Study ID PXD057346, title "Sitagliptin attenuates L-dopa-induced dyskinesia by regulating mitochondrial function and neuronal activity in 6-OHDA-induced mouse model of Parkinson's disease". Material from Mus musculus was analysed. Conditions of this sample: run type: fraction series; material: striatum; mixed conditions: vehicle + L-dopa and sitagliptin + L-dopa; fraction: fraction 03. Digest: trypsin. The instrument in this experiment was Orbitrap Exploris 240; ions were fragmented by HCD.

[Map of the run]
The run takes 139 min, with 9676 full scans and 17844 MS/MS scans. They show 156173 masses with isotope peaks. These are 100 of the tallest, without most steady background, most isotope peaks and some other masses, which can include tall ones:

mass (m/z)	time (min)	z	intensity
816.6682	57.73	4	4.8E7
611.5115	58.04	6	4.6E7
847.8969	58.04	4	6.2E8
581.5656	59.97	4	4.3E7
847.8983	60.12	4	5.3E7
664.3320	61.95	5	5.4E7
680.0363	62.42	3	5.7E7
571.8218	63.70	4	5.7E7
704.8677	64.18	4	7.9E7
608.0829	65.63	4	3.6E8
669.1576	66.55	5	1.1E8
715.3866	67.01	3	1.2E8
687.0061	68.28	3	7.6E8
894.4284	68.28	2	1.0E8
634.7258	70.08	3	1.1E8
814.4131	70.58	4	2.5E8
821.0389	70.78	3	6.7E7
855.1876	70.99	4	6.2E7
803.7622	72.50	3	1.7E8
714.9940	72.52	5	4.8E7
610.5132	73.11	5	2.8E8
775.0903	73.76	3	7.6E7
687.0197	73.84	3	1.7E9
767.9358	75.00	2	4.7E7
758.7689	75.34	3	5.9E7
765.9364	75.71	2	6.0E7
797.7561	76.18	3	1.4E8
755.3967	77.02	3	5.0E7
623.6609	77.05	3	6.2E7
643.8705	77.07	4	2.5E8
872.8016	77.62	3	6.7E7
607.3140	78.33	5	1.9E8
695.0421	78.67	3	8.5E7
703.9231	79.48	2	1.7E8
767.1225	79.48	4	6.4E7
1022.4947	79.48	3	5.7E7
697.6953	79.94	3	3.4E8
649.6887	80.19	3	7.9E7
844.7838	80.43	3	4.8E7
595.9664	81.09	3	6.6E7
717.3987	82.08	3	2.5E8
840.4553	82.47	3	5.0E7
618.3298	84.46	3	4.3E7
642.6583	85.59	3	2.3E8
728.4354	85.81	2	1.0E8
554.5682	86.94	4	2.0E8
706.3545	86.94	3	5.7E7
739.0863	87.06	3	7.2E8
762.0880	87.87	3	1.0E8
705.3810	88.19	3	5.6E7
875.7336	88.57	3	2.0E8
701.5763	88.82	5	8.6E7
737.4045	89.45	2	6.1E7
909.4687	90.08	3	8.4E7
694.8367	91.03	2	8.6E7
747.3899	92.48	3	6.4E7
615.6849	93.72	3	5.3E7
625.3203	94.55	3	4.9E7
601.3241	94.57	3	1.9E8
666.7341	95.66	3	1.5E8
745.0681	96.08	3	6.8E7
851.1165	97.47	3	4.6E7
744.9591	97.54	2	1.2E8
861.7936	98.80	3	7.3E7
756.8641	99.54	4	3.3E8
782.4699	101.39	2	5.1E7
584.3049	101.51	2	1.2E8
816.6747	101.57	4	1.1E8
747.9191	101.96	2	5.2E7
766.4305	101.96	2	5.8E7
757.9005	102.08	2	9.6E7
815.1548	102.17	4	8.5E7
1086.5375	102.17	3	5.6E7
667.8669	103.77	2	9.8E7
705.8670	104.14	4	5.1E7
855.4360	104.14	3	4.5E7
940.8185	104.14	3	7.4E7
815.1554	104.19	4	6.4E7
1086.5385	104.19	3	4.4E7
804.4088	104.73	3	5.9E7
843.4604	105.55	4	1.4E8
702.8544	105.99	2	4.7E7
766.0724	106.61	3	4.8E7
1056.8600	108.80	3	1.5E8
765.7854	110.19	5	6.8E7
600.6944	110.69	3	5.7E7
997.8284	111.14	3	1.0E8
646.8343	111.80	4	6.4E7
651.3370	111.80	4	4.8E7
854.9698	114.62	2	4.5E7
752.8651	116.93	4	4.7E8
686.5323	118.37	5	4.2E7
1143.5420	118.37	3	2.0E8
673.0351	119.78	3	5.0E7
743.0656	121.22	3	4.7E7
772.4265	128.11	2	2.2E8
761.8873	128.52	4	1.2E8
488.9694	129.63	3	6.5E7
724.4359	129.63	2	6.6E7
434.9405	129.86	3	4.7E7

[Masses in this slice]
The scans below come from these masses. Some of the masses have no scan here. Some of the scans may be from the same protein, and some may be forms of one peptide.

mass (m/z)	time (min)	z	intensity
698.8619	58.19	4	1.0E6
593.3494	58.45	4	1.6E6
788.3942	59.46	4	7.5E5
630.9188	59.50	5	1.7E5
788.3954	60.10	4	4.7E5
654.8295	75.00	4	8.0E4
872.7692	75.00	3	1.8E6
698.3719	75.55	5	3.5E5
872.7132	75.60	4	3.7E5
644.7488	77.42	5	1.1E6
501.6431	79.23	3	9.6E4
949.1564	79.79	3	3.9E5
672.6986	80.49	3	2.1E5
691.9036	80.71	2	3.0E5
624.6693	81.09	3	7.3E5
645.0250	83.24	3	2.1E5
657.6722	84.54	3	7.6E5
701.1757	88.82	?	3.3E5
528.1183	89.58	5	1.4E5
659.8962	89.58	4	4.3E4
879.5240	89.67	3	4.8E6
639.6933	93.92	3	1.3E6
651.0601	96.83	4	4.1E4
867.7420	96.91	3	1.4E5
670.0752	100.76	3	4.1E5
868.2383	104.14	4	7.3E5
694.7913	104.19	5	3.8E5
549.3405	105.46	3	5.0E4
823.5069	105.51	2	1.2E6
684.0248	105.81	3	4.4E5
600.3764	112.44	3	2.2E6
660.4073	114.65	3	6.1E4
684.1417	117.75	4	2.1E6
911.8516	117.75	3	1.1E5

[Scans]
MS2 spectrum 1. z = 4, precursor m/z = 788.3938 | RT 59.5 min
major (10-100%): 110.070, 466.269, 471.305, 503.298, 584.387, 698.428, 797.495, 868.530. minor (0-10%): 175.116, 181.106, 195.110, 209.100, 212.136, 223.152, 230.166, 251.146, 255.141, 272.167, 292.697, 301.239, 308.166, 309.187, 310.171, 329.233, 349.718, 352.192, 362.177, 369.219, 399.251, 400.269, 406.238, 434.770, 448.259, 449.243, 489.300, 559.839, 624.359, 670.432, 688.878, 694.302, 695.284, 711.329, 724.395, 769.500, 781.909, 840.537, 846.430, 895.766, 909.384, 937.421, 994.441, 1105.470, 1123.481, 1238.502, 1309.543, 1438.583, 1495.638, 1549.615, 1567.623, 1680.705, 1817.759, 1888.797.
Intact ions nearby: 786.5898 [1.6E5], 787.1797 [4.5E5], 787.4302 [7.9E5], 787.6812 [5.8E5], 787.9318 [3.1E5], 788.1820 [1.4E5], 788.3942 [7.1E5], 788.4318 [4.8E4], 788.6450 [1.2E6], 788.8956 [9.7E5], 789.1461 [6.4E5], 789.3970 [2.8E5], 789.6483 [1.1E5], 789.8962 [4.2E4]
Plausible peptides:
1. [TMT6plex]-VAAINVAHLEEADEGPEPARN[Deamidated]GVDPPPR	very likely
Protein: Calcium/calmodulin-dependent protein kinase kinase 1 (Camkk1, Q8VBY2)
Ion assignments: 175.116 [y1], 272.167 [y2], 369.219 [y3], 466.269 [y4], 329.233 [b1], 400.269 [b2], 471.305 [b3], 584.387 [b4], 698.428 [b5], 797.495 [b6], 868.530 [b7], 503.298 [b8(2+)], 559.839 [b9(2+)], 624.359 [b10(2+)], 688.878 [b11(2+)], 724.395 [b12(2+)], 781.909 [b13(2+)], 846.430 [b14(2+)], 895.766 [b24(3+)], 255.141 [y2-NH3], 352.192 [y3-NH3], 448.259 [y4-H2O], 449.243 [y4-NH3], 301.239 [a1], 670.432 [a5], 769.500 [a6], 840.537 [a7], 181.106 [internal-AH-CO], 195.110 [internal-PP], 209.100 [internal-AH], 223.152 [internal-HL-CO], 251.146 [internal-HL], 308.166 [internal-VAH], 110.070 [immonium H], 230.166 [tag ion]

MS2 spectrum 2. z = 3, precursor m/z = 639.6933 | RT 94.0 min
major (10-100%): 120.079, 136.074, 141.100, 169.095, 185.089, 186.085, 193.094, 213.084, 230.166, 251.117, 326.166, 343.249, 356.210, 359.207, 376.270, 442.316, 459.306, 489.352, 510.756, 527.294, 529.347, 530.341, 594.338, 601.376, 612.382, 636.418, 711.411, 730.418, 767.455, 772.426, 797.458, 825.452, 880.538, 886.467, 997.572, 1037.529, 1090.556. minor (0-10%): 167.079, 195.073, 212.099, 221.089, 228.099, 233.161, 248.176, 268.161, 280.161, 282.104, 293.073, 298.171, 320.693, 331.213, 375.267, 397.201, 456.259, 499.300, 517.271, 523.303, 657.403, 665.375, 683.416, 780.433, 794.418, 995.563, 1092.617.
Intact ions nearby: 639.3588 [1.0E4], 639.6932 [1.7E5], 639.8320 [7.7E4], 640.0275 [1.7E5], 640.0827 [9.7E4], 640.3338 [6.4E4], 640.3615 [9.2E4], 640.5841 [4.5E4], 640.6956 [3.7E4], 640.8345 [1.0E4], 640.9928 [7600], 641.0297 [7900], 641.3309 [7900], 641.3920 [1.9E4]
Plausible peptides:
1. [TMT6plex]-EPAIANPDIMFIK[TMT6plex]	near certain
Protein: Anoctamin-3 (Ano3, A2AHL1)
Ion assignments: 376.270 [y1], 489.352 [y2], 636.418 [y3], 767.455 [y4], 880.538 [y5], 995.563 [y6], 1092.617 [y7], 359.207 [b1], 456.259 [b2], 527.294 [b3], 711.411 [b5], 825.452 [b6], 1037.529 [b8], 331.213 [a1], 499.300 [a3], 683.416 [a5], 797.458 [a6], 141.100 [internal-PA-CO], 169.095 [internal-PA], 185.089 [internal-PD-CO], 186.085 [internal-AN], 212.099 [internal-NP], 213.084 [internal-PD], 326.166 [internal-PDI], 120.079 [immonium F], 230.166 [tag ion]

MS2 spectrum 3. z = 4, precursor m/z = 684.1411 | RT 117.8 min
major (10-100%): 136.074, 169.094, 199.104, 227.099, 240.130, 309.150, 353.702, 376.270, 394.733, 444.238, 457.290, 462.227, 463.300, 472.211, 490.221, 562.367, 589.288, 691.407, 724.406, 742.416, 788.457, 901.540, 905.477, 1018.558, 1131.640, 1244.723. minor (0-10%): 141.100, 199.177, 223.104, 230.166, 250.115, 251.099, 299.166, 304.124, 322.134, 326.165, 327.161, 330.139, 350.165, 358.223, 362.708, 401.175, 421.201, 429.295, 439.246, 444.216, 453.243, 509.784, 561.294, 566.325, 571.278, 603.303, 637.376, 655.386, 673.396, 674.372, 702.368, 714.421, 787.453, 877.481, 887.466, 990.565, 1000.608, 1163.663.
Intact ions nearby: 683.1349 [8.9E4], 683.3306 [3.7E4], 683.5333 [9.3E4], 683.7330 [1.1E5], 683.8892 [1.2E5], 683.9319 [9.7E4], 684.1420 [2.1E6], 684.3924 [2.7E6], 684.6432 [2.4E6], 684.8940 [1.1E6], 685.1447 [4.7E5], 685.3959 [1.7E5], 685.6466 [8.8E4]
Plausible peptides:
1. [TMT6plex]-AGVPTSYLLIPAASYVLPEVSK[TMT6plex]	near certain
Protein: Translation initiation factor eIF2B subunit delta (Eif2b4, Q61749)
Ion assignments: 376.270 [y1], 463.300 [y2], 562.367 [y3], 691.407 [y4], 788.457 [y5], 394.733 [y5(2+)], 901.540 [y6], 1000.608 [y7], 1163.663 [y8], 358.223 [b2], 457.290 [b3], 655.386 [b5], 742.416 [b6], 905.477 [b7], 1018.558 [b8], 1131.640 [b9], 1244.723 [b10], 673.396 [y4-H2O], 637.376 [b5-H2O], 724.406 [b6-H2O], 887.466 [b7-H2O], 429.295 [a3], 714.421 [a6], 877.481 [a7], 990.565 [a8], 141.100 [internal-PA-CO], 169.094 [internal-PA], 199.104 [internal-PT], 223.104 [internal-SY-CO], 227.099 [internal-PE], 240.130 [internal-PAA], 251.099 [internal-SY], 304.124 [internal-ASY-H2O], 322.134 [internal-ASY], 326.165 [internal-PEV], 327.161 [internal-PAAS], 350.165 [internal-SYV], 421.201 [internal-ASYV], 439.246 [internal-VLPE], 490.221 [internal-PAASY], 589.288 [internal-PAASYV], 136.074 [immonium Y], 230.166 [tag ion]

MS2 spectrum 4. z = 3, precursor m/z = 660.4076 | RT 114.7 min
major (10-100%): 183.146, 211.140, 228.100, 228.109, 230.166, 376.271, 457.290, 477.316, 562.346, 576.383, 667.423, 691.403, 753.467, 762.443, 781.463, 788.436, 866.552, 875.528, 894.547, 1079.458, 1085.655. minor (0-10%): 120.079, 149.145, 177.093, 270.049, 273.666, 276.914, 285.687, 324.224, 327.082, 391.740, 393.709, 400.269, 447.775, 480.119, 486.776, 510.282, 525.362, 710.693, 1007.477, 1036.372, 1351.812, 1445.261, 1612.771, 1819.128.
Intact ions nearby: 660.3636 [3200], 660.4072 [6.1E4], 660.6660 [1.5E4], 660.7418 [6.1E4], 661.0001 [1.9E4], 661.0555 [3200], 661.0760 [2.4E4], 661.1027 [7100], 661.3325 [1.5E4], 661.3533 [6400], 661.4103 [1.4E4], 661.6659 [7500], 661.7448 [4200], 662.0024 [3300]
Plausible peptides:
1. [TMT6plex]-GLGPLNIPLLADVTK[TMT6plex]	near certain
Protein: Peroxiredoxin-2 (Prdx2, Q61171)
Ion assignments: 376.271 [y1], 477.316 [y2], 576.383 [y3], 691.403 [y4], 762.443 [y5], 875.528 [y6], 1085.655 [y8], 400.269 [b2], 457.290 [b3], 667.423 [b5], 781.463 [b6], 894.547 [b7], 753.467 [a6], 866.552 [a7], 183.146 [internal-PL-CO], 211.140 [internal-PL], 324.224 [internal-IPL], 510.282 [internal-PLLAD], 230.166 [tag ion]

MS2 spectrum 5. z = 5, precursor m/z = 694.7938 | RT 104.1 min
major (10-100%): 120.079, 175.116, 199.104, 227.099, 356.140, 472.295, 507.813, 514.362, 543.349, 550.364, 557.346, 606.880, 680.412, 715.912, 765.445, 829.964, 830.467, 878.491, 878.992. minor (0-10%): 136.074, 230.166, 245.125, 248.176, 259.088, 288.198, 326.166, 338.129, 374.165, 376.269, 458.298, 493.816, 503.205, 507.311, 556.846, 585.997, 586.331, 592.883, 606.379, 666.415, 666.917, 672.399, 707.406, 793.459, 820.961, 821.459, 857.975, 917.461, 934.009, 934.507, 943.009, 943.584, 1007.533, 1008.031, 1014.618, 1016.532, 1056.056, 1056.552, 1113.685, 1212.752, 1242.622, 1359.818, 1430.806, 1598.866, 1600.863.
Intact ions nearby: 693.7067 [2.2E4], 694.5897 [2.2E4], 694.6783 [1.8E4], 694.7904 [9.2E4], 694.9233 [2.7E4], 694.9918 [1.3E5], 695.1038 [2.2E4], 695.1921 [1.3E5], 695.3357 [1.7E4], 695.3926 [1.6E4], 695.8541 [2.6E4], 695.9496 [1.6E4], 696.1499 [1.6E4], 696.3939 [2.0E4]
Plausible peptides:
1. [TMT6plex]-IK[TMT6plex]NEAVVFPEEPEVSEDLK[TMT6plex]DLILR	near certain
Protein: Calcium/calmodulin-dependent protein kinase kinase 1 (Camkk1, Q8VBY2)
Ion assignments: 175.116 [y1], 288.198 [y2], 514.362 [y4], 550.364 [y7(2+)], 672.399 [y9(2+)], 1430.806 [y10], 715.912 [y10(2+)], 765.445 [y11(2+)], 829.964 [y12(2+)], 878.491 [y13(2+)], 585.997 [y13(3+)], 943.009 [y14(2+)], 1007.533 [y15(2+)], 1056.056 [y16(2+)], 943.584 [b4], 472.295 [b4(2+)], 1014.618 [b5], 507.813 [b5(2+)], 1113.685 [b6], 557.346 [b6(2+)], 1212.752 [b7], 606.880 [b7(2+)], 1359.818 [b8], 680.412 [b8(2+)], 793.459 [b10(2+)], 857.975 [b11(2+)], 707.406 [y10-NH3(2+)], 820.961 [y12-H2O(2+)], 821.459 [y12-NH3(2+)], 934.009 [y14-H2O(2+)], 934.507 [y14-NH3(2+)], 199.104 [internal-PE-CO], 227.099 [internal-PE], 245.125 [internal-FP], 259.088 [internal-EE], 326.166 [internal-PEV], 338.129 [internal-PEE-H2O], 356.140 [internal-PEE], 374.165 [internal-FPE], 503.205 [internal-FPEE], 120.079 [immonium F], 230.166 [tag ion], 586.331 [y13(3+) M+1], 830.467 [y12(2+) M+1], 878.992 [y13(2+) M+1], 1008.031 [y15(2+) M+1], 1056.552 [y16(2+) M+1]

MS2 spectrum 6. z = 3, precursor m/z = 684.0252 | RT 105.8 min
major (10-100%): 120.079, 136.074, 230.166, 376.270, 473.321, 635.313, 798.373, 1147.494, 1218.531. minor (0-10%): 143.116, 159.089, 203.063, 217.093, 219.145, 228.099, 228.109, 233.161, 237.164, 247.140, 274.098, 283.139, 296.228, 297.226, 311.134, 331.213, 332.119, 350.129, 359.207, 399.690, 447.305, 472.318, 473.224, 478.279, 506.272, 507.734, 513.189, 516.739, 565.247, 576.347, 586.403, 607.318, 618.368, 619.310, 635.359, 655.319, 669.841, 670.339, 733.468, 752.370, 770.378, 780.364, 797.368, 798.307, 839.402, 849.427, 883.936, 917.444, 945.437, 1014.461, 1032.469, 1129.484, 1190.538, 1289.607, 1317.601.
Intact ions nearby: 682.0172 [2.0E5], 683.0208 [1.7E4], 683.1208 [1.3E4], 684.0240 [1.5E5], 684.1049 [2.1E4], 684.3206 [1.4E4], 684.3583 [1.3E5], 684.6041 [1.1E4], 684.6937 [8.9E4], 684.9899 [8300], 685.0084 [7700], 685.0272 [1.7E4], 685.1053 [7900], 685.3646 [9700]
Plausible peptides:
1. [TMT6plex]-EFEYFSDAVFIPK[TMT6plex]	near certain
Protein: Immunity-related GTPase family M protein 2 (Irgm2, A0A140LIF8)
Ion assignments: 376.270 [y1], 473.321 [y2], 237.164 [y2(2+)], 586.403 [y3], 733.468 [y4], 359.207 [b1], 506.272 [b2], 635.313 [b3], 798.373 [b4], 945.437 [b5], 1032.469 [b6], 1147.494 [b7], 1218.531 [b8], 1317.601 [b9], 780.364 [b4-H2O], 1014.461 [b6-H2O], 1129.484 [b7-H2O], 331.213 [a1], 478.279 [a2], 607.318 [a3], 770.378 [a4], 917.444 [a5], 1190.538 [a8], 1289.607 [a9], 203.063 [internal-SD], 219.145 [internal-VF-CO], 247.140 [internal-VF], 274.098 [internal-SDA], 283.139 [internal-YF-CO], 311.134 [internal-YF], 332.119 [internal-FSD-H2O], 350.129 [internal-FSD], 513.189 [internal-YFSD], 120.079 [immonium F], 136.074 [immonium Y], 230.166 [tag ion]

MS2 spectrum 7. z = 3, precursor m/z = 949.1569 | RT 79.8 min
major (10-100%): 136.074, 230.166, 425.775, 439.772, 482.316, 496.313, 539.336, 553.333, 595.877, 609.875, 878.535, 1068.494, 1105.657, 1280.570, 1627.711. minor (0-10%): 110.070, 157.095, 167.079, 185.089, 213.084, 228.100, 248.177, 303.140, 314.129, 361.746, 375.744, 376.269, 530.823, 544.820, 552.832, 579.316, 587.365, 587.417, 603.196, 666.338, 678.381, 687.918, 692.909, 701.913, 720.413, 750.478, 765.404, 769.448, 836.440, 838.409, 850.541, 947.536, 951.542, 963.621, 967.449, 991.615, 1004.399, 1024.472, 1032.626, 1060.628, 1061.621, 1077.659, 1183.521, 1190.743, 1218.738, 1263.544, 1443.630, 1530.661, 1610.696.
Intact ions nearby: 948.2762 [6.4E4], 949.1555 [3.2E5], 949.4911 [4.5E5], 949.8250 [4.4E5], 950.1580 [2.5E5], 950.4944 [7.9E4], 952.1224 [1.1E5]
Plausible peptides:
1. [TMT6plex]-K[TMT6plex]YQLNLPSYPDTEC[Carbamidomethyl]VYRLQ	near certain
Protein: NAD(P)H-hydrate epimerase (Naxe, Q8K4Z3)
Ion assignments: 579.316 [y4], 678.381 [y5], 838.409 [y6], 967.449 [y7], 1068.494 [y8], 1183.521 [y9], 1280.570 [y10], 1443.630 [y11], 1530.661 [y12], 1627.711 [y13], 587.417 [b1], 750.478 [b2], 375.744 [b2(2+)], 878.535 [b3], 439.772 [b3(2+)], 991.615 [b4], 496.313 [b4(2+)], 1105.657 [b5], 553.333 [b5(2+)], 1218.738 [b6], 609.875 [b6(2+)], 701.913 [b8(2+)], 1263.544 [y10-NH3], 1610.696 [y13-NH3], 544.820 [b5-NH3(2+)], 692.909 [b8-H2O(2+)], 850.541 [a3], 963.621 [a4], 1077.659 [a5], 1190.743 [a6], 157.095 [internal-PS-CO], 167.079 [internal-PS-H2O], 185.089 [internal-PS], 213.084 [internal-PD], 314.129 [internal-PDT], 603.196 [internal-PDTEC[Carbamidomethyl]], 136.074 [immonium Y], 230.166 [tag ion]

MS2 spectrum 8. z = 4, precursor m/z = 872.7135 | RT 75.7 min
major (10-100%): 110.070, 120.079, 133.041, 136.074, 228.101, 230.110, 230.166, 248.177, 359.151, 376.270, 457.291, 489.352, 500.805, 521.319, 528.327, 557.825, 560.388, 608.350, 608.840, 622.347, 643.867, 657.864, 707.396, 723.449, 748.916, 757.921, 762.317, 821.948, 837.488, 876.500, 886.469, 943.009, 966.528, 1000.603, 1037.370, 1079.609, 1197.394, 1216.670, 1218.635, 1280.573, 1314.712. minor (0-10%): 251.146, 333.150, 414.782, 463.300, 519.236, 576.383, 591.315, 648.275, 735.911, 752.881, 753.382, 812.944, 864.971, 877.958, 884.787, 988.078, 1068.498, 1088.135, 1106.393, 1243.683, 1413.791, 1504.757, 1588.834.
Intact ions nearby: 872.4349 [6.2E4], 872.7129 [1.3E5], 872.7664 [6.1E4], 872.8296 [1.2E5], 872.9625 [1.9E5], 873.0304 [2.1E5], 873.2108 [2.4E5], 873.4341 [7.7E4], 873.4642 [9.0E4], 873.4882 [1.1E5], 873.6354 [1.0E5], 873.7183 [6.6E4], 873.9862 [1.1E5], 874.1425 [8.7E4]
Plausible peptides:
1. [TMT6plex]-K[TMT6plex]QLGDNEAVTQEIVGC[Carbamidomethyl]AHLENYALK[TMT6plex]	near certain
Protein: Vacuolar protein sorting-associated protein VTA1 homolog (Vta1, Q9CR26)
Ion assignments: 376.270 [y1], 489.352 [y2], 560.388 [y3], 723.449 [y4], 837.488 [y5], 966.528 [y6], 1079.609 [y7], 1216.670 [y8], 608.840 [y8(2+)], 1504.757 [y11], 752.881 [y11(2+)], 414.782 [b3(2+)], 1000.603 [b5], 500.805 [b5(2+)], 557.825 [b6(2+)], 1243.683 [b7], 622.347 [b7(2+)], 1314.712 [b8], 657.864 [b8(2+)], 1413.791 [b9], 707.396 [b9(2+)], 757.921 [b10(2+)], 821.948 [b11(2+)], 886.469 [b12(2+)], 943.009 [b13(2+)], 748.916 [b10-H2O(2+)], 812.944 [b11-H2O(2+)], 877.958 [b12-NH3(2+)], 230.110 [internal-TQ], 251.146 [internal-HL], 359.151 [internal-TQE], 110.070 [immonium H], 133.041 [immonium C(cam)], 136.074 [immonium Y], 230.166 [tag ion], 753.382 [y11(2+) M+1]

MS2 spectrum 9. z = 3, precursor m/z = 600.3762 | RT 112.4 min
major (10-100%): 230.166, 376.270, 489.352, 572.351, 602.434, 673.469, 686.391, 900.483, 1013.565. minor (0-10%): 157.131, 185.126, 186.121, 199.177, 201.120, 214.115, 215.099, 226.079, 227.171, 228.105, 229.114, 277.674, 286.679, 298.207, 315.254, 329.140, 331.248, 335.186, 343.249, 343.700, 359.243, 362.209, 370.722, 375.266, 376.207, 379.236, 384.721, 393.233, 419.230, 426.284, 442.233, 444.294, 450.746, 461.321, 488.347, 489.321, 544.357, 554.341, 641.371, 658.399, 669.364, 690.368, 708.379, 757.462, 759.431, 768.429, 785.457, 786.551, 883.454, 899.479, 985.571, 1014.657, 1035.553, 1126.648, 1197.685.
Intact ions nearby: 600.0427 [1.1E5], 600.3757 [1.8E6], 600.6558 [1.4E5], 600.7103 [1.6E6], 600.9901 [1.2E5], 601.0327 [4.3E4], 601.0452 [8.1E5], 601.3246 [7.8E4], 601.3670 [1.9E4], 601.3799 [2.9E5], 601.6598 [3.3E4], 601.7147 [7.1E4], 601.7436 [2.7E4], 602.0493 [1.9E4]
Plausible peptides:
1. [TMT6plex]-LTQNVDLLALLK[TMT6plex]	near certain
Protein: Dedicator of cytokinesis protein 3 (Dock3, Q8CIQ7)
Ion assignments: 376.270 [y1], 489.352 [y2], 602.434 [y3], 673.469 [y4], 786.551 [y5], 1014.657 [y7], 343.249 [b1], 444.294 [b2], 572.351 [b3], 686.391 [b4], 785.457 [b5], 900.483 [b6], 1013.565 [b7], 1126.648 [b8], 1197.685 [b9], 359.243 [y1-NH3], 426.284 [b2-H2O], 554.341 [b3-H2O], 669.364 [b4-NH3], 768.429 [b5-NH3], 883.454 [b6-NH3], 315.254 [a1], 544.357 [a3], 658.399 [a4], 757.462 [a5], 985.571 [a7], 157.131 [internal-LA-CO], 185.126 [internal-LA], 186.121 [internal-NV-CO], 199.177 [internal-LL-CO], 201.120 [internal-DL-CO], 214.115 [internal-NV], 215.099 [internal-VD], 227.171 [internal-LL], 229.114 [internal-DL], 298.207 [internal-LLA], 329.140 [internal-NVD], 230.166 [tag ion]

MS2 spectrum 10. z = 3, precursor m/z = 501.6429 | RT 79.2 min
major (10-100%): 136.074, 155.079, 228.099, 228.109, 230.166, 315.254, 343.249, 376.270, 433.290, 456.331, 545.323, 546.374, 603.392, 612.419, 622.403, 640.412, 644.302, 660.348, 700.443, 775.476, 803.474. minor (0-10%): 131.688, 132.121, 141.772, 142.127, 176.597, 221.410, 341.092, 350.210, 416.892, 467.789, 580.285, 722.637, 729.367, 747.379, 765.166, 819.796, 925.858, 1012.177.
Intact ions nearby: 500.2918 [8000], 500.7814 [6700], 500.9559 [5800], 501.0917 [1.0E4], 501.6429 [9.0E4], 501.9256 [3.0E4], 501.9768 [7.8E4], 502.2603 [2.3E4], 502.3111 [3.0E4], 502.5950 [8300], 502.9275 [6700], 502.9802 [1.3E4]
Plausible peptides:
1. [TMT6plex]-LLPSYPGIGK[TMT6plex]	near certain
Protein: Serine/threonine-protein kinase Nek4 (Nek4, Q9Z1J2)
Ion assignments: 376.270 [y1], 433.290 [y2], 546.374 [y3], 603.392 [y4], 700.443 [y5], 343.249 [b1], 456.331 [b2], 640.412 [b4], 803.474 [b5], 622.403 [b4-H2O], 315.254 [a1], 612.419 [a4], 775.476 [a5], 155.079 [internal-PG], 136.074 [immonium Y], 230.166 [tag ion]
Apparently also in the isolation window: [TMT6plex]-ALMDSLGPEWR/3 at m/z 501.93, with 545.323 [b3], 644.302 [y5], 660.348 [b4], 747.379 [b5]

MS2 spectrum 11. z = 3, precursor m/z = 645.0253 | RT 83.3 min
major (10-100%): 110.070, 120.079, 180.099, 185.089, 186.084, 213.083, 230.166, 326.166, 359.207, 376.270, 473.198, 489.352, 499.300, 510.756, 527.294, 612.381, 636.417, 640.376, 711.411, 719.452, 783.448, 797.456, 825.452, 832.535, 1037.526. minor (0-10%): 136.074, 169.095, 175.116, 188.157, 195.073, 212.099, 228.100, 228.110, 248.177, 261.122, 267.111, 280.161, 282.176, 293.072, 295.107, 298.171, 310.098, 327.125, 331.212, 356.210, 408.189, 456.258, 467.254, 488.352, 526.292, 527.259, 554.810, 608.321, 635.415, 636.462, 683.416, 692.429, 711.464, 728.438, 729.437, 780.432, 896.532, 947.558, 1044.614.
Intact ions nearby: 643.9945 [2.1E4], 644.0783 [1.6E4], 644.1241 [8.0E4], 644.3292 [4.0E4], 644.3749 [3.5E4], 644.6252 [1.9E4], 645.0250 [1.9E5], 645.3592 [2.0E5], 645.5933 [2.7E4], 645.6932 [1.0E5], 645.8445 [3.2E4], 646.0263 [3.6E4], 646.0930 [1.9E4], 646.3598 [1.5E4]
Compared with scan 2, the neutral mass is about 16.00 Da heavier. Recurring here: that scan's b2, b3, b5, b6, b8, y1, y2 and y3. Moved by the same mass: scan 2's y4 to 783.448, y5 to 896.532.
Plausible peptides:
1. [TMT6plex]-EPAIANPDIM[Oxidation]FIK[TMT6plex]	near certain
Protein: Anoctamin-3 (Ano3, A2AHL1)
Ion assignments: 376.270 [y1], 489.352 [y2], 636.417 [y3], 783.448 [y4], 896.532 [y5], 554.810 [y7(2+)], 359.207 [b1], 456.258 [b2], 527.294 [b3], 640.376 [b4], 711.411 [b5], 825.452 [b6], 1037.526 [b8], 719.452 [y4-CH4SO], 832.535 [y5-CH4SO], 947.558 [y6-CH4SO], 1044.614 [y7-CH4SO], 331.212 [a1], 499.300 [a3], 612.381 [a4], 683.416 [a5], 797.456 [a6], 169.095 [internal-PA], 185.089 [internal-PD-CO], 186.084 [internal-AN], 212.099 [internal-NP], 213.083 [internal-PD], 261.122 [internal-IM[Oxidation]], 267.111 [internal-M[Oxidation]F-CO], 282.176 [internal-PAI], 295.107 [internal-M[Oxidation]F], 326.166 [internal-PDI], 327.125 [internal-NPD], 408.189 [internal-IM[Oxidation]F], 467.254 [internal-PAIAN], 473.198 [internal-PDIM[Oxidation]], 120.079 [immonium F], 230.166 [tag ion]

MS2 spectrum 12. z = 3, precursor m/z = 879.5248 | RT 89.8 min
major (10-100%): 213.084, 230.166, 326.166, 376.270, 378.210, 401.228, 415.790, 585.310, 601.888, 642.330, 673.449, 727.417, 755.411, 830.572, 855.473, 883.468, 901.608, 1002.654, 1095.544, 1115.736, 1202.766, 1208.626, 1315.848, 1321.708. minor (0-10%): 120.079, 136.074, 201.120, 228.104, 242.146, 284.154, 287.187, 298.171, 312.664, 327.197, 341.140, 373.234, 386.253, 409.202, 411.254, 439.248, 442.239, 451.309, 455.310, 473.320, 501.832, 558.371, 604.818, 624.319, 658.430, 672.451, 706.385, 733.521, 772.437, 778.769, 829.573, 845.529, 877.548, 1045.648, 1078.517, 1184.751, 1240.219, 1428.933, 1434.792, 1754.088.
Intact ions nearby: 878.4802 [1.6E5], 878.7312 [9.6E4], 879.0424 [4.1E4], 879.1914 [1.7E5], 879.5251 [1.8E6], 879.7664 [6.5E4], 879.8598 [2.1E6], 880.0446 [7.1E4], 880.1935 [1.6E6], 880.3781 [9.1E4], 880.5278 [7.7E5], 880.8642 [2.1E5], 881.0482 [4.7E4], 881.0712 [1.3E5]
Plausible peptides:
1. [TMT6plex]-GNPSGIQPDLLISLTAPK[TMT6plex]K[TMT6plex]	near certain
Protein: NAD(P)H-hydrate epimerase (Naxe, Q8K4Z3)
Ion assignments: 376.270 [y1], 733.521 [y2], 830.572 [y3], 415.790 [y3(2+)], 901.608 [y4], 451.309 [y4(2+)], 1002.654 [y5], 501.832 [y5(2+)], 1115.736 [y6], 558.371 [y6(2+)], 1202.766 [y7], 601.888 [y7(2+)], 1315.848 [y8], 658.430 [y8(2+)], 1428.933 [y9], 1754.088 [y12], 877.548 [y12(2+)], 287.187 [b1], 401.228 [b2], 585.310 [b4], 642.330 [b5], 755.411 [b6], 883.468 [b7], 1095.544 [b9], 1208.626 [b10], 1321.708 [b11], 1434.792 [b12], 1184.751 [y7-H2O], 624.319 [b5-H2O], 1078.517 [b9-NH3], 373.234 [a2], 727.417 [a6], 855.473 [a7], 201.120 [internal-IS], 213.084 [internal-PD], 242.146 [internal-IQ], 326.166 [internal-PDL], 341.140 [internal-QPD], 439.248 [internal-PDLL], 455.310 [internal-PK[TMT6plex]], 230.166 [tag ion]

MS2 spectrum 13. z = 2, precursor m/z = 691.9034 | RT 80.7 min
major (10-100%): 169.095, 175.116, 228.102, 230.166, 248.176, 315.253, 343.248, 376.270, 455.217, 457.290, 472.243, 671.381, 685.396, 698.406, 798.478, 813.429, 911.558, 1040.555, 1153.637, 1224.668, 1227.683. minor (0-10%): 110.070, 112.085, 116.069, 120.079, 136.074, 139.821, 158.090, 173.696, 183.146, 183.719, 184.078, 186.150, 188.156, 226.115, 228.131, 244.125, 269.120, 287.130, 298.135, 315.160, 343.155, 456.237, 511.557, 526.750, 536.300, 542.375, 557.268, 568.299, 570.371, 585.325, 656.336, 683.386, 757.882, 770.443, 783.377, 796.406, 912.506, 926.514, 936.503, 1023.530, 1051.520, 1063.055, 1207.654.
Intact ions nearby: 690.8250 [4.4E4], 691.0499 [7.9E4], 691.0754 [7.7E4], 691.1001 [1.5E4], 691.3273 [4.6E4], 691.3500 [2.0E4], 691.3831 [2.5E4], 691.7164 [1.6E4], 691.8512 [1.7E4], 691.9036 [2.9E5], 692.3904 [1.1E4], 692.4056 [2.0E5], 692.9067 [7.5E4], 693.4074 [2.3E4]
Plausible peptides:
1. [TMT6plex]-INIDILPAER	near certain
Protein: Serine/threonine-protein kinase Nek4 (Nek4, Q9Z1J2)
Ion assignments: 175.116 [y1], 472.243 [y4], 585.325 [y5], 698.406 [y6], 813.429 [y7], 926.514 [y8], 1040.555 [y9], 343.248 [b1], 457.290 [b2], 570.371 [b3], 685.396 [b4], 798.478 [b5], 911.558 [b6], 158.090 [y1-NH3], 287.130 [y2-NH3], 455.217 [y4-NH3], 568.299 [y5-NH3], 796.406 [y7-NH3], 1023.530 [y9-NH3], 315.253 [a1], 542.375 [a3], 683.386 [precursor-NH3(2+)], 169.095 [internal-PA], 228.131 [internal-NI], 298.135 [internal-PAE], 343.155 [internal-NID], 456.237 [internal-NIDI], 112.085 [immonium R-NH3], 230.166 [tag ion]

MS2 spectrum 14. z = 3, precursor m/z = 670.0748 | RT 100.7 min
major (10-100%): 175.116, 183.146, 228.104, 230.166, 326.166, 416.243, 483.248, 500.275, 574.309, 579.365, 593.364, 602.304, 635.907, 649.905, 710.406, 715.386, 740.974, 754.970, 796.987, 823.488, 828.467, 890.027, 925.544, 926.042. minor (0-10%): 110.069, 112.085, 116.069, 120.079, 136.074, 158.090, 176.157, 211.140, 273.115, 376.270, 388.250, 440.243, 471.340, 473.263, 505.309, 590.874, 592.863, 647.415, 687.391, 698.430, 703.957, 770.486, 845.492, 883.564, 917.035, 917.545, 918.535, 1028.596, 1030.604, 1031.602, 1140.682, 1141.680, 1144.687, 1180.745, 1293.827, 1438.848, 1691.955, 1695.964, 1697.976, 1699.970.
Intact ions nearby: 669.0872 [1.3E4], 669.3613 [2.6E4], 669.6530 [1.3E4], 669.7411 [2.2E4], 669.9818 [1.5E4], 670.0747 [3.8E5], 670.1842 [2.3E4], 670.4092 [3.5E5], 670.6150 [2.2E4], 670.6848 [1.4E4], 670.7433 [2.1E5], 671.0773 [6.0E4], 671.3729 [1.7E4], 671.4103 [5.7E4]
Plausible peptides:
1. [TMT6plex]-WGEIIK[TMT6plex]LPIPIDR	near certain
Protein: Dedicator of cytokinesis protein 3 (Dock3, Q8CIQ7)
Ion assignments: 175.116 [y1], 500.275 [y4], 710.406 [y6], 823.488 [y7], 1180.745 [y8], 590.874 [y8(2+)], 1293.827 [y9], 647.415 [y9(2+)], 703.957 [y10(2+)], 796.987 [y12(2+)], 416.243 [b1], 473.263 [b2], 602.304 [b3], 715.386 [b4], 828.467 [b5], 593.364 [b6(2+)], 649.905 [b7(2+)], 698.430 [b8(2+)], 754.970 [b9(2+)], 917.545 [b12(2+)], 158.090 [y1-NH3], 273.115 [y2-NH3], 483.248 [y4-NH3], 388.250 [a1], 574.309 [a3], 687.391 [a4], 183.146 [internal-LP-CO], 211.140 [internal-LP], 326.166 [internal-PID], 471.340 [internal-IK[TMT6plex]], 112.085 [immonium R-NH3], 230.166 [tag ion]

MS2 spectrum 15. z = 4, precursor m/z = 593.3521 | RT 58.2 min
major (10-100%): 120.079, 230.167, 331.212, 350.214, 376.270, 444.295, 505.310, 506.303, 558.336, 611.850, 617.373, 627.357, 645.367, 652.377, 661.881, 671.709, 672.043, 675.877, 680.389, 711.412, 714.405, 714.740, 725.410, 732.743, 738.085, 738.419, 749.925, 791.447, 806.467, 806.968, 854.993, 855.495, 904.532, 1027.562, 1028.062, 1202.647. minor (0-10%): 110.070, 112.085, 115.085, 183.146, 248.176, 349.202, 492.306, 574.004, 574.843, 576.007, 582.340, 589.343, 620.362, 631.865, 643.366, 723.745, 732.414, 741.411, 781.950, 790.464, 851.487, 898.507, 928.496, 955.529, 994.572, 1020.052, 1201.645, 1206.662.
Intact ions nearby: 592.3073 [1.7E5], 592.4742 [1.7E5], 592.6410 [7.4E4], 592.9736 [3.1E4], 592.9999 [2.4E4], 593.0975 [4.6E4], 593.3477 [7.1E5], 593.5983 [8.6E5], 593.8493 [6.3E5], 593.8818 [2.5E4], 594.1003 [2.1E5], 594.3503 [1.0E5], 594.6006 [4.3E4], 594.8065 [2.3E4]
Plausible peptides:
1. [TMT6plex]-TINSPLRPNQVIRFEK[TMT6plex]	very likely
Protein: Complement C1q subcomponent subunit B (C1qb, P14106)
Ion assignments: 376.270 [y1], 505.310 [y2], 652.377 [y3], 574.843 [y7(2+)], 631.865 [y8(2+)], 680.389 [y9(2+)], 576.007 [y12(3+)], 331.212 [b1], 444.295 [b2], 558.336 [b3], 645.367 [b4], 855.495 [b6], 506.303 [b7(2+)], 611.850 [b9(2+)], 675.877 [b10(2+)], 725.410 [b11(2+)], 781.950 [b12(2+)], 790.464 [y4-H2O], 791.447 [y4-NH3], 904.532 [y5-NH3], 749.925 [y10-NH3(2+)], 806.467 [y11-NH3(2+)], 854.993 [y12-NH3(2+)], 898.507 [y13-NH3(2+)], 955.529 [y14-NH3(2+)], 627.357 [b4-H2O], 994.572 [b7-NH3], 851.487 [b13-NH3(2+)], 617.373 [a4], 112.085 [immonium R-NH3], 120.079 [immonium F], 230.167 [tag ion], 806.968 [y11-NH3(2+) M+1]

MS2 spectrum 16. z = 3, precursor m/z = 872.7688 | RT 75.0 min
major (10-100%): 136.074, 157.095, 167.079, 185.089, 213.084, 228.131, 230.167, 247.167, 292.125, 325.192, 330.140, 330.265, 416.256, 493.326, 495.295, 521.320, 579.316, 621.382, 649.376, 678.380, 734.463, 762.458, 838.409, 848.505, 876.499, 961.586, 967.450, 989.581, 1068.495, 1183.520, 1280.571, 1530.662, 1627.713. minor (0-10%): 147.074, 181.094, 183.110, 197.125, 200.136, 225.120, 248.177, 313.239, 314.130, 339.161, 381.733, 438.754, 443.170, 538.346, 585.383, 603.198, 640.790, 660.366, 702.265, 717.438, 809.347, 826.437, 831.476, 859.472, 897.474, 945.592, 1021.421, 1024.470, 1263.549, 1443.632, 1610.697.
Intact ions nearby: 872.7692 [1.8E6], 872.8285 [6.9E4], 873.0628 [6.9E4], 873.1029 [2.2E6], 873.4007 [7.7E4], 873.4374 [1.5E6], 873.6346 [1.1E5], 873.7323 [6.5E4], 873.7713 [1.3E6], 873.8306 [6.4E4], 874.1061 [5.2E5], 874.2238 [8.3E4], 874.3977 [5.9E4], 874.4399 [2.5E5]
Compared with scan 7, this peptide measures about 229.16 Da lighter. The peaks in common include scan 7's y6, y7, y8, y9, y10, y11, y12 and y13. Shifted by that mass, divided by the ion's charge: that scan's b2 to 521.320, b3 to 649.376, b3(2+) to 325.192, b4 to 762.458, b4(2+) to 381.733.
Plausible peptides:
1. K[TMT6plex]YQLNLPSYPDTEC[Carbamidomethyl]VYRLQ	near certain
Protein: NAD(P)H-hydrate epimerase (Naxe, Q8K4Z3)
Ion assignments: 147.074 [y1], 416.256 [y3], 579.316 [y4], 678.380 [y5], 838.409 [y6], 967.450 [y7], 1068.495 [y8], 1183.520 [y9], 1280.571 [y10], 640.790 [y10(2+)], 1443.632 [y11], 1530.662 [y12], 1627.713 [y13], 521.320 [b2], 649.376 [b3], 325.192 [b3(2+)], 762.458 [b4], 381.733 [b4(2+)], 876.499 [b5], 438.754 [b5(2+)], 989.581 [b6], 495.295 [b6(2+)], 1263.549 [y10-NH3], 1610.697 [y13-NH3], 859.472 [b5-NH3], 330.265 [a1], 493.326 [a2], 621.382 [a3], 734.463 [a4], 848.505 [a5], 961.586 [a6], 157.095 [internal-PS-CO], 167.079 [internal-PS-H2O], 185.089 [internal-PS], 200.136 [internal-LN-CO], 213.084 [internal-PD], 228.131 [internal-LN], 292.125 [internal-YQ], 314.130 [internal-PDT], 443.170 [internal-PDTE], 603.198 [internal-PDTEC[Carbamidomethyl]], 702.265 [internal-PDTEC[Carbamidomethyl]V], 136.074 [immonium Y], 230.167 [tag ion]

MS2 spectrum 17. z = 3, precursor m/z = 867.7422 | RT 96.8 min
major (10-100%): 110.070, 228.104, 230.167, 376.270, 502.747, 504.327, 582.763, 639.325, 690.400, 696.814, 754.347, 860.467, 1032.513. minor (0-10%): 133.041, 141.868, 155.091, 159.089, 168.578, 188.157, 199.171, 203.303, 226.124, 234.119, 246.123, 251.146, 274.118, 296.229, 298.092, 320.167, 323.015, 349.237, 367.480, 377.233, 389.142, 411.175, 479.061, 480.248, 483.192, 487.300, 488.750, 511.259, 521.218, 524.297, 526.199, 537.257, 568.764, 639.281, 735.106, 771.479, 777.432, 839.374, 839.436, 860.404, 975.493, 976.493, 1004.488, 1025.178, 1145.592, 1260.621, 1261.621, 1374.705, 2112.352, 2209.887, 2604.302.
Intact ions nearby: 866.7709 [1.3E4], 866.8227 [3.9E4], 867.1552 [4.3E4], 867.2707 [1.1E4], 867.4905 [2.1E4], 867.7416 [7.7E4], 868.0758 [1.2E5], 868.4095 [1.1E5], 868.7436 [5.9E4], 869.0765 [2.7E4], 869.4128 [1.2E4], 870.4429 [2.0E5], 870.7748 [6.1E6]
Plausible peptides:
1. [TMT6plex]-FFDDLHC[Carbamidomethyl]IDIGDM[Oxidation]SWQK[TMT6plex]	near certain
Protein: Rab9 effector protein with kelch motifs (Rabepk, Q8VCH5)
Ion assignments: 376.270 [y1], 504.327 [y2], 690.400 [y3], 777.432 [y4], 377.233 [b1], 524.297 [b2], 639.325 [b3], 754.347 [b4], 1004.488 [b6], 502.747 [b6(2+)], 582.763 [b7(2+)], 696.814 [b9(2+)], 839.374 [b12(2+)], 487.300 [y2-NH3], 860.467 [y5-CH4SO], 975.493 [y6-CH4SO], 1032.513 [y7-CH4SO], 1145.592 [y8-CH4SO], 1260.621 [y9-CH4SO], 349.237 [a1], 976.493 [a6], 246.123 [internal-C[Carbamidomethyl]I-CO], 251.146 [internal-LH], 274.118 [internal-C[Carbamidomethyl]I], 298.092 [internal-HC[Carbamidomethyl]], 389.142 [internal-C[Carbamidomethyl]ID], 411.175 [internal-LHC[Carbamidomethyl]], 526.199 [internal-DLHC[Carbamidomethyl]], 110.070 [immonium H], 133.041 [immonium C(cam)], 159.089 [immonium W], 230.167 [tag ion], 1261.621 [y9-CH4SO M+1]

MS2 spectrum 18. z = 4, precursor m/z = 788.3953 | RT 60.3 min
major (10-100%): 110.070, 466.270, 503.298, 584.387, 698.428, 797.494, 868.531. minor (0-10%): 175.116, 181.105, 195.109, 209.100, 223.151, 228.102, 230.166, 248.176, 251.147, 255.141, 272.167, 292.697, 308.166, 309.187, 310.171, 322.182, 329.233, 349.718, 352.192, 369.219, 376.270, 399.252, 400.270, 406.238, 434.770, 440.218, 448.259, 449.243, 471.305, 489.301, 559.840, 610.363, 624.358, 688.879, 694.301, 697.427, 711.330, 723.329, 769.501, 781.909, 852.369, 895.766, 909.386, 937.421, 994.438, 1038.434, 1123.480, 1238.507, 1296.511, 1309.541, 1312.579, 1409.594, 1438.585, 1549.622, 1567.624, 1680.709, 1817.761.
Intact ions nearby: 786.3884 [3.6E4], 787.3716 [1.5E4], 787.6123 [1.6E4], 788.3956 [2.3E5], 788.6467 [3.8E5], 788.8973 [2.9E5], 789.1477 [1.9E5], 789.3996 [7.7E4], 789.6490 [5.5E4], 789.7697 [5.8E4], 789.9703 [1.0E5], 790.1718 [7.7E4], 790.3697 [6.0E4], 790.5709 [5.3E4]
The same precursor as scan 1. Shared peaks include that scan's b10(2+), b11(2+), b13(2+), b24(3+), y1, y2, y3 and y4.
Plausible peptides:
1. [TMT6plex]-VAAINVAHLEEADEGPEPARN[Deamidated]GVDPPPR	very likely
Protein: Calcium/calmodulin-dependent protein kinase kinase 1 (Camkk1, Q8VBY2)
Ion assignments: 175.116 [y1], 272.167 [y2], 369.219 [y3], 466.270 [y4], 329.233 [b1], 400.270 [b2], 471.305 [b3], 584.387 [b4], 698.428 [b5], 797.494 [b6], 868.531 [b7], 503.298 [b8(2+)], 559.840 [b9(2+)], 624.358 [b10(2+)], 688.879 [b11(2+)], 781.909 [b13(2+)], 895.766 [b24(3+)], 255.141 [y2-NH3], 352.192 [y3-NH3], 448.259 [y4-H2O], 449.243 [y4-NH3], 769.501 [a6], 181.105 [internal-AH-CO], 195.109 [internal-PP], 209.100 [internal-AH], 223.151 [internal-HL-CO], 251.147 [internal-HL], 308.166 [internal-VAH], 322.182 [internal-AHL], 440.218 [internal-PARN[Deamidated]], 110.070 [immonium H], 230.166 [tag ion]

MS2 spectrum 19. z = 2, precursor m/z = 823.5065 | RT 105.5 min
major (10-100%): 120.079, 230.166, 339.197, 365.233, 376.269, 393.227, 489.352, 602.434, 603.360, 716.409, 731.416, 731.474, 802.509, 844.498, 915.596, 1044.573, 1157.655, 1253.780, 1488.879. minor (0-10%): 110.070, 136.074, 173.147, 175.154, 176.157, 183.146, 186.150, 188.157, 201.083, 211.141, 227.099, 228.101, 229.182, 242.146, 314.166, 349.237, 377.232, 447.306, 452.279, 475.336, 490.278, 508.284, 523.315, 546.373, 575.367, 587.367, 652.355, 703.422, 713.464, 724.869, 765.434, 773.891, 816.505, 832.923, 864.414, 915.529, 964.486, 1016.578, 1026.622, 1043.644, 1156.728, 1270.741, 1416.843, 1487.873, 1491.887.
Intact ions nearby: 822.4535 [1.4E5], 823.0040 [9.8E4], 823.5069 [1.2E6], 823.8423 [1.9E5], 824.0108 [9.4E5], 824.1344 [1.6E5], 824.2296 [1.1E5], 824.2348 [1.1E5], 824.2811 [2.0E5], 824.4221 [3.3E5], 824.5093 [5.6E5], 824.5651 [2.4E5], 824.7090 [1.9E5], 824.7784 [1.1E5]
Plausible peptides:
1. [TMT6plex]-YPLQLAELLK[TMT6plex]	near certain
Protein: Rho guanine nucleotide exchange factor 9 (Arhgef9, Q3UTH8) (or a close relative)
Ion assignments: 376.269 [y1], 489.352 [y2], 602.434 [y3], 731.474 [y4], 802.509 [y5], 915.596 [y6], 1043.644 [y7], 1156.728 [y8], 1253.780 [y9], 393.227 [b1], 490.278 [b2], 603.360 [b3], 731.416 [b4], 844.498 [b5], 915.529 [b6], 1044.573 [b7], 1157.655 [b8], 1270.741 [b9], 713.464 [y4-H2O], 1026.622 [y7-NH3], 365.233 [a1], 575.367 [a3], 703.422 [a4], 816.505 [a5], 1016.578 [a7], 183.146 [internal-PL-CO], 201.083 [internal-AE], 211.141 [internal-PL], 242.146 [internal-LQ], 314.166 [internal-LAE], 339.197 [internal-PLQ], 452.279 [internal-PLQL], 523.315 [internal-PLQLA], 652.355 [internal-PLQLAE], 136.074 [immonium Y], 230.166 [tag ion]

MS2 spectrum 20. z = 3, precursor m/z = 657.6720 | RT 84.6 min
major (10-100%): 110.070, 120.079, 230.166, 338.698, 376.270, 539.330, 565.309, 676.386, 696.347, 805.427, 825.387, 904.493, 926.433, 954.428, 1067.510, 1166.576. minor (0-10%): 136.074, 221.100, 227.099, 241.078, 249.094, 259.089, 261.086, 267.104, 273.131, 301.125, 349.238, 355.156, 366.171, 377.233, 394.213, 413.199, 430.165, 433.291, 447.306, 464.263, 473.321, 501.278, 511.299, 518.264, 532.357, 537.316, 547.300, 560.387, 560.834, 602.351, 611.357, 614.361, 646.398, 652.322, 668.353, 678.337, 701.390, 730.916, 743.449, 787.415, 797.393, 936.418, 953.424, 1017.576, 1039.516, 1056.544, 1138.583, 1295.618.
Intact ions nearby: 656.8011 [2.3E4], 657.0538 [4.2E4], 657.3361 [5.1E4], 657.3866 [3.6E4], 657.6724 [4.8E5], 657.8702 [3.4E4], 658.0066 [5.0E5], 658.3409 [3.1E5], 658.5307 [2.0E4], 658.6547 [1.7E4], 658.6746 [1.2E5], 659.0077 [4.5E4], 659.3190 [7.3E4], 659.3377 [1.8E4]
Plausible peptides:
1. [TMT6plex]-FSTMEELVEHYK[TMT6plex]	near certain
Protein: SH2/SH3 adapter protein Nck1 (Nck1, Q99M51)
Ion assignments: 376.270 [y1], 539.330 [y2], 676.386 [y3], 338.698 [y3(2+)], 805.427 [y4], 904.493 [y5], 1017.576 [y6], 377.233 [b1], 464.263 [b2], 565.309 [b3], 696.347 [b4], 825.387 [b5], 954.428 [b6], 1067.510 [b7], 1166.576 [b8], 1295.618 [b9], 787.415 [y4-H2O], 394.213 [y4-H2O(2+)], 547.300 [b3-H2O], 678.337 [b4-H2O], 936.418 [b6-H2O], 349.238 [a1], 537.316 [a3], 668.353 [a4], 797.393 [a5], 926.433 [a6], 1039.516 [a7], 1138.583 [a8], 241.078 [internal-EE-H2O], 249.094 [internal-EH-H2O], 259.089 [internal-EE], 261.086 [internal-ME], 267.104 [internal-EH], 273.131 [internal-HY-CO], 301.125 [internal-HY], 366.171 [internal-VEH], 430.165 [internal-EHY], 110.070 [immonium H], 120.079 [immonium F], 136.074 [immonium Y], 230.166 [tag ion]

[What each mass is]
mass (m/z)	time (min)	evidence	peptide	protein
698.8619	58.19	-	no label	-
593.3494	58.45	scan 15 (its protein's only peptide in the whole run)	[TMT6plex]-TINSPLRPNQVIRFEK[TMT6plex]	C1qb (rests on one peptide)
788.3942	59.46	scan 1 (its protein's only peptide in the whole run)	[TMT6plex]-VAAINVAHLEEADEGPEPARN[Deamidated]GVDPPPR	Camkk1 (rests on one peptide)
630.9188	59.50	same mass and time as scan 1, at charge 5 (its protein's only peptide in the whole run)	[TMT6plex]-VAAINVAHLEEADEGPEPARN[Deamidated]GVDPPPR	Camkk1 (rests on one peptide)
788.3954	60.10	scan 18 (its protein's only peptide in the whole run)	[TMT6plex]-VAAINVAHLEEADEGPEPARN[Deamidated]GVDPPPR	Camkk1 (rests on one peptide)
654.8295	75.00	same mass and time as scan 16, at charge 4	K[TMT6plex]YQLNLPSYPDTEC[Carbamidomethyl]VYRLQ	Naxe
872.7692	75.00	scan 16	K[TMT6plex]YQLNLPSYPDTEC[Carbamidomethyl]VYRLQ	Naxe
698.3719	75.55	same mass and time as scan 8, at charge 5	[TMT6plex]-K[TMT6plex]QLGDNEAVTQEIVGC[Carbamidomethyl]AHLENYALK[TMT6plex]	Vta1
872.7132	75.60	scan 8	[TMT6plex]-K[TMT6plex]QLGDNEAVTQEIVGC[Carbamidomethyl]AHLENYALK[TMT6plex]	Vta1
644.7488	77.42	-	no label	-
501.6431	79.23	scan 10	[TMT6plex]-LLPSYPGIGK[TMT6plex]	Nek4
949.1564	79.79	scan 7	[TMT6plex]-K[TMT6plex]YQLNLPSYPDTEC[Carbamidomethyl]VYRLQ	Naxe
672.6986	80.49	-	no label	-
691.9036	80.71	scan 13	[TMT6plex]-INIDILPAER	Nek4
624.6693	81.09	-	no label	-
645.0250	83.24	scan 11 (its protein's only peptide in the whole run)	[TMT6plex]-EPAIANPDIM[Oxidation]FIK[TMT6plex]	Ano3 (rests on one peptide)
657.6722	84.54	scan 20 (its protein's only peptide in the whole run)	[TMT6plex]-FSTMEELVEHYK[TMT6plex]	Nck1 (rests on one peptide)
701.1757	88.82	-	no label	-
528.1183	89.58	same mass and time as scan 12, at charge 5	[TMT6plex]-GNPSGIQPDLLISLTAPK[TMT6plex]K[TMT6plex]	Naxe
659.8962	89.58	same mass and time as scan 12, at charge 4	[TMT6plex]-GNPSGIQPDLLISLTAPK[TMT6plex]K[TMT6plex]	Naxe
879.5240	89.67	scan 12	[TMT6plex]-GNPSGIQPDLLISLTAPK[TMT6plex]K[TMT6plex]	Naxe
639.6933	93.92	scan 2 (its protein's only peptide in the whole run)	[TMT6plex]-EPAIANPDIMFIK[TMT6plex]	Ano3 (rests on one peptide)
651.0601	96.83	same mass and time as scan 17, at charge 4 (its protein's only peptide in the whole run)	[TMT6plex]-FFDDLHC[Carbamidomethyl]IDIGDM[Oxidation]SWQK[TMT6plex]	Rabepk (rests on one peptide)
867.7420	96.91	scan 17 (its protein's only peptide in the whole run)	[TMT6plex]-FFDDLHC[Carbamidomethyl]IDIGDM[Oxidation]SWQK[TMT6plex]	Rabepk (rests on one peptide)
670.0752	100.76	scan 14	[TMT6plex]-WGEIIK[TMT6plex]LPIPIDR	Dock3
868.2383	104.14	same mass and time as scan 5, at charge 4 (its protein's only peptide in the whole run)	[TMT6plex]-IK[TMT6plex]NEAVVFPEEPEVSEDLK[TMT6plex]DLILR	Camkk1 (rests on one peptide)
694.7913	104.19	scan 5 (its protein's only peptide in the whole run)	[TMT6plex]-IK[TMT6plex]NEAVVFPEEPEVSEDLK[TMT6plex]DLILR	Camkk1 (rests on one peptide)
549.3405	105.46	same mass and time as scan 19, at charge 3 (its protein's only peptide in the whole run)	[TMT6plex]-YPLQLAELLK[TMT6plex]	Arhgef9 (or a close relative) (rests on one peptide)
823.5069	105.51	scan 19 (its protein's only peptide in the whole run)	[TMT6plex]-YPLQLAELLK[TMT6plex]	Arhgef9 (or a close relative) (rests on one peptide)
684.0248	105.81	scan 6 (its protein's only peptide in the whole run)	[TMT6plex]-EFEYFSDAVFIPK[TMT6plex]	Irgm2 (rests on one peptide)
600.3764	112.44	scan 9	[TMT6plex]-LTQNVDLLALLK[TMT6plex]	Dock3
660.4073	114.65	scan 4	[TMT6plex]-GLGPLNIPLLADVTK[TMT6plex]	Prdx2
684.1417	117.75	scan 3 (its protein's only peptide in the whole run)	[TMT6plex]-AGVPTSYLLIPAASYVLPEVSK[TMT6plex]	Eif2b4 (rests on one peptide)
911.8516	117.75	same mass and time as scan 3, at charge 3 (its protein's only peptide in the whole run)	[TMT6plex]-AGVPTSYLLIPAASYVLPEVSK[TMT6plex]	Eif2b4 (rests on one peptide)

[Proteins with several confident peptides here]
- Scans 1, 5 and 18: 2 peptides of Calcium/calmodulin-dependent protein kinase kinase 1 (Camkk1, Q8VBY2). These scans cover residues 20-47 and 365-388 of its 505 residues.
- Scans 7, 12 and 16: 2 peptides of NAD(P)H-hydrate epimerase (Naxe, Q8K4Z3). These scans cover residues 222-240 and 264-282 of its 282 residues.
- Scans 9 and 14: 2 peptides of Dedicator of cytokinesis protein 3 (Dock3, Q8CIQ7). These scans cover residues 487-499 and 602-613 of its 2027 residues.
- Scans 10 and 13: 2 peptides of Serine/threonine-protein kinase Nek4 (Nek4, Q9Z1J2). These scans cover residues 366-375 and 511-520 of its 792 residues.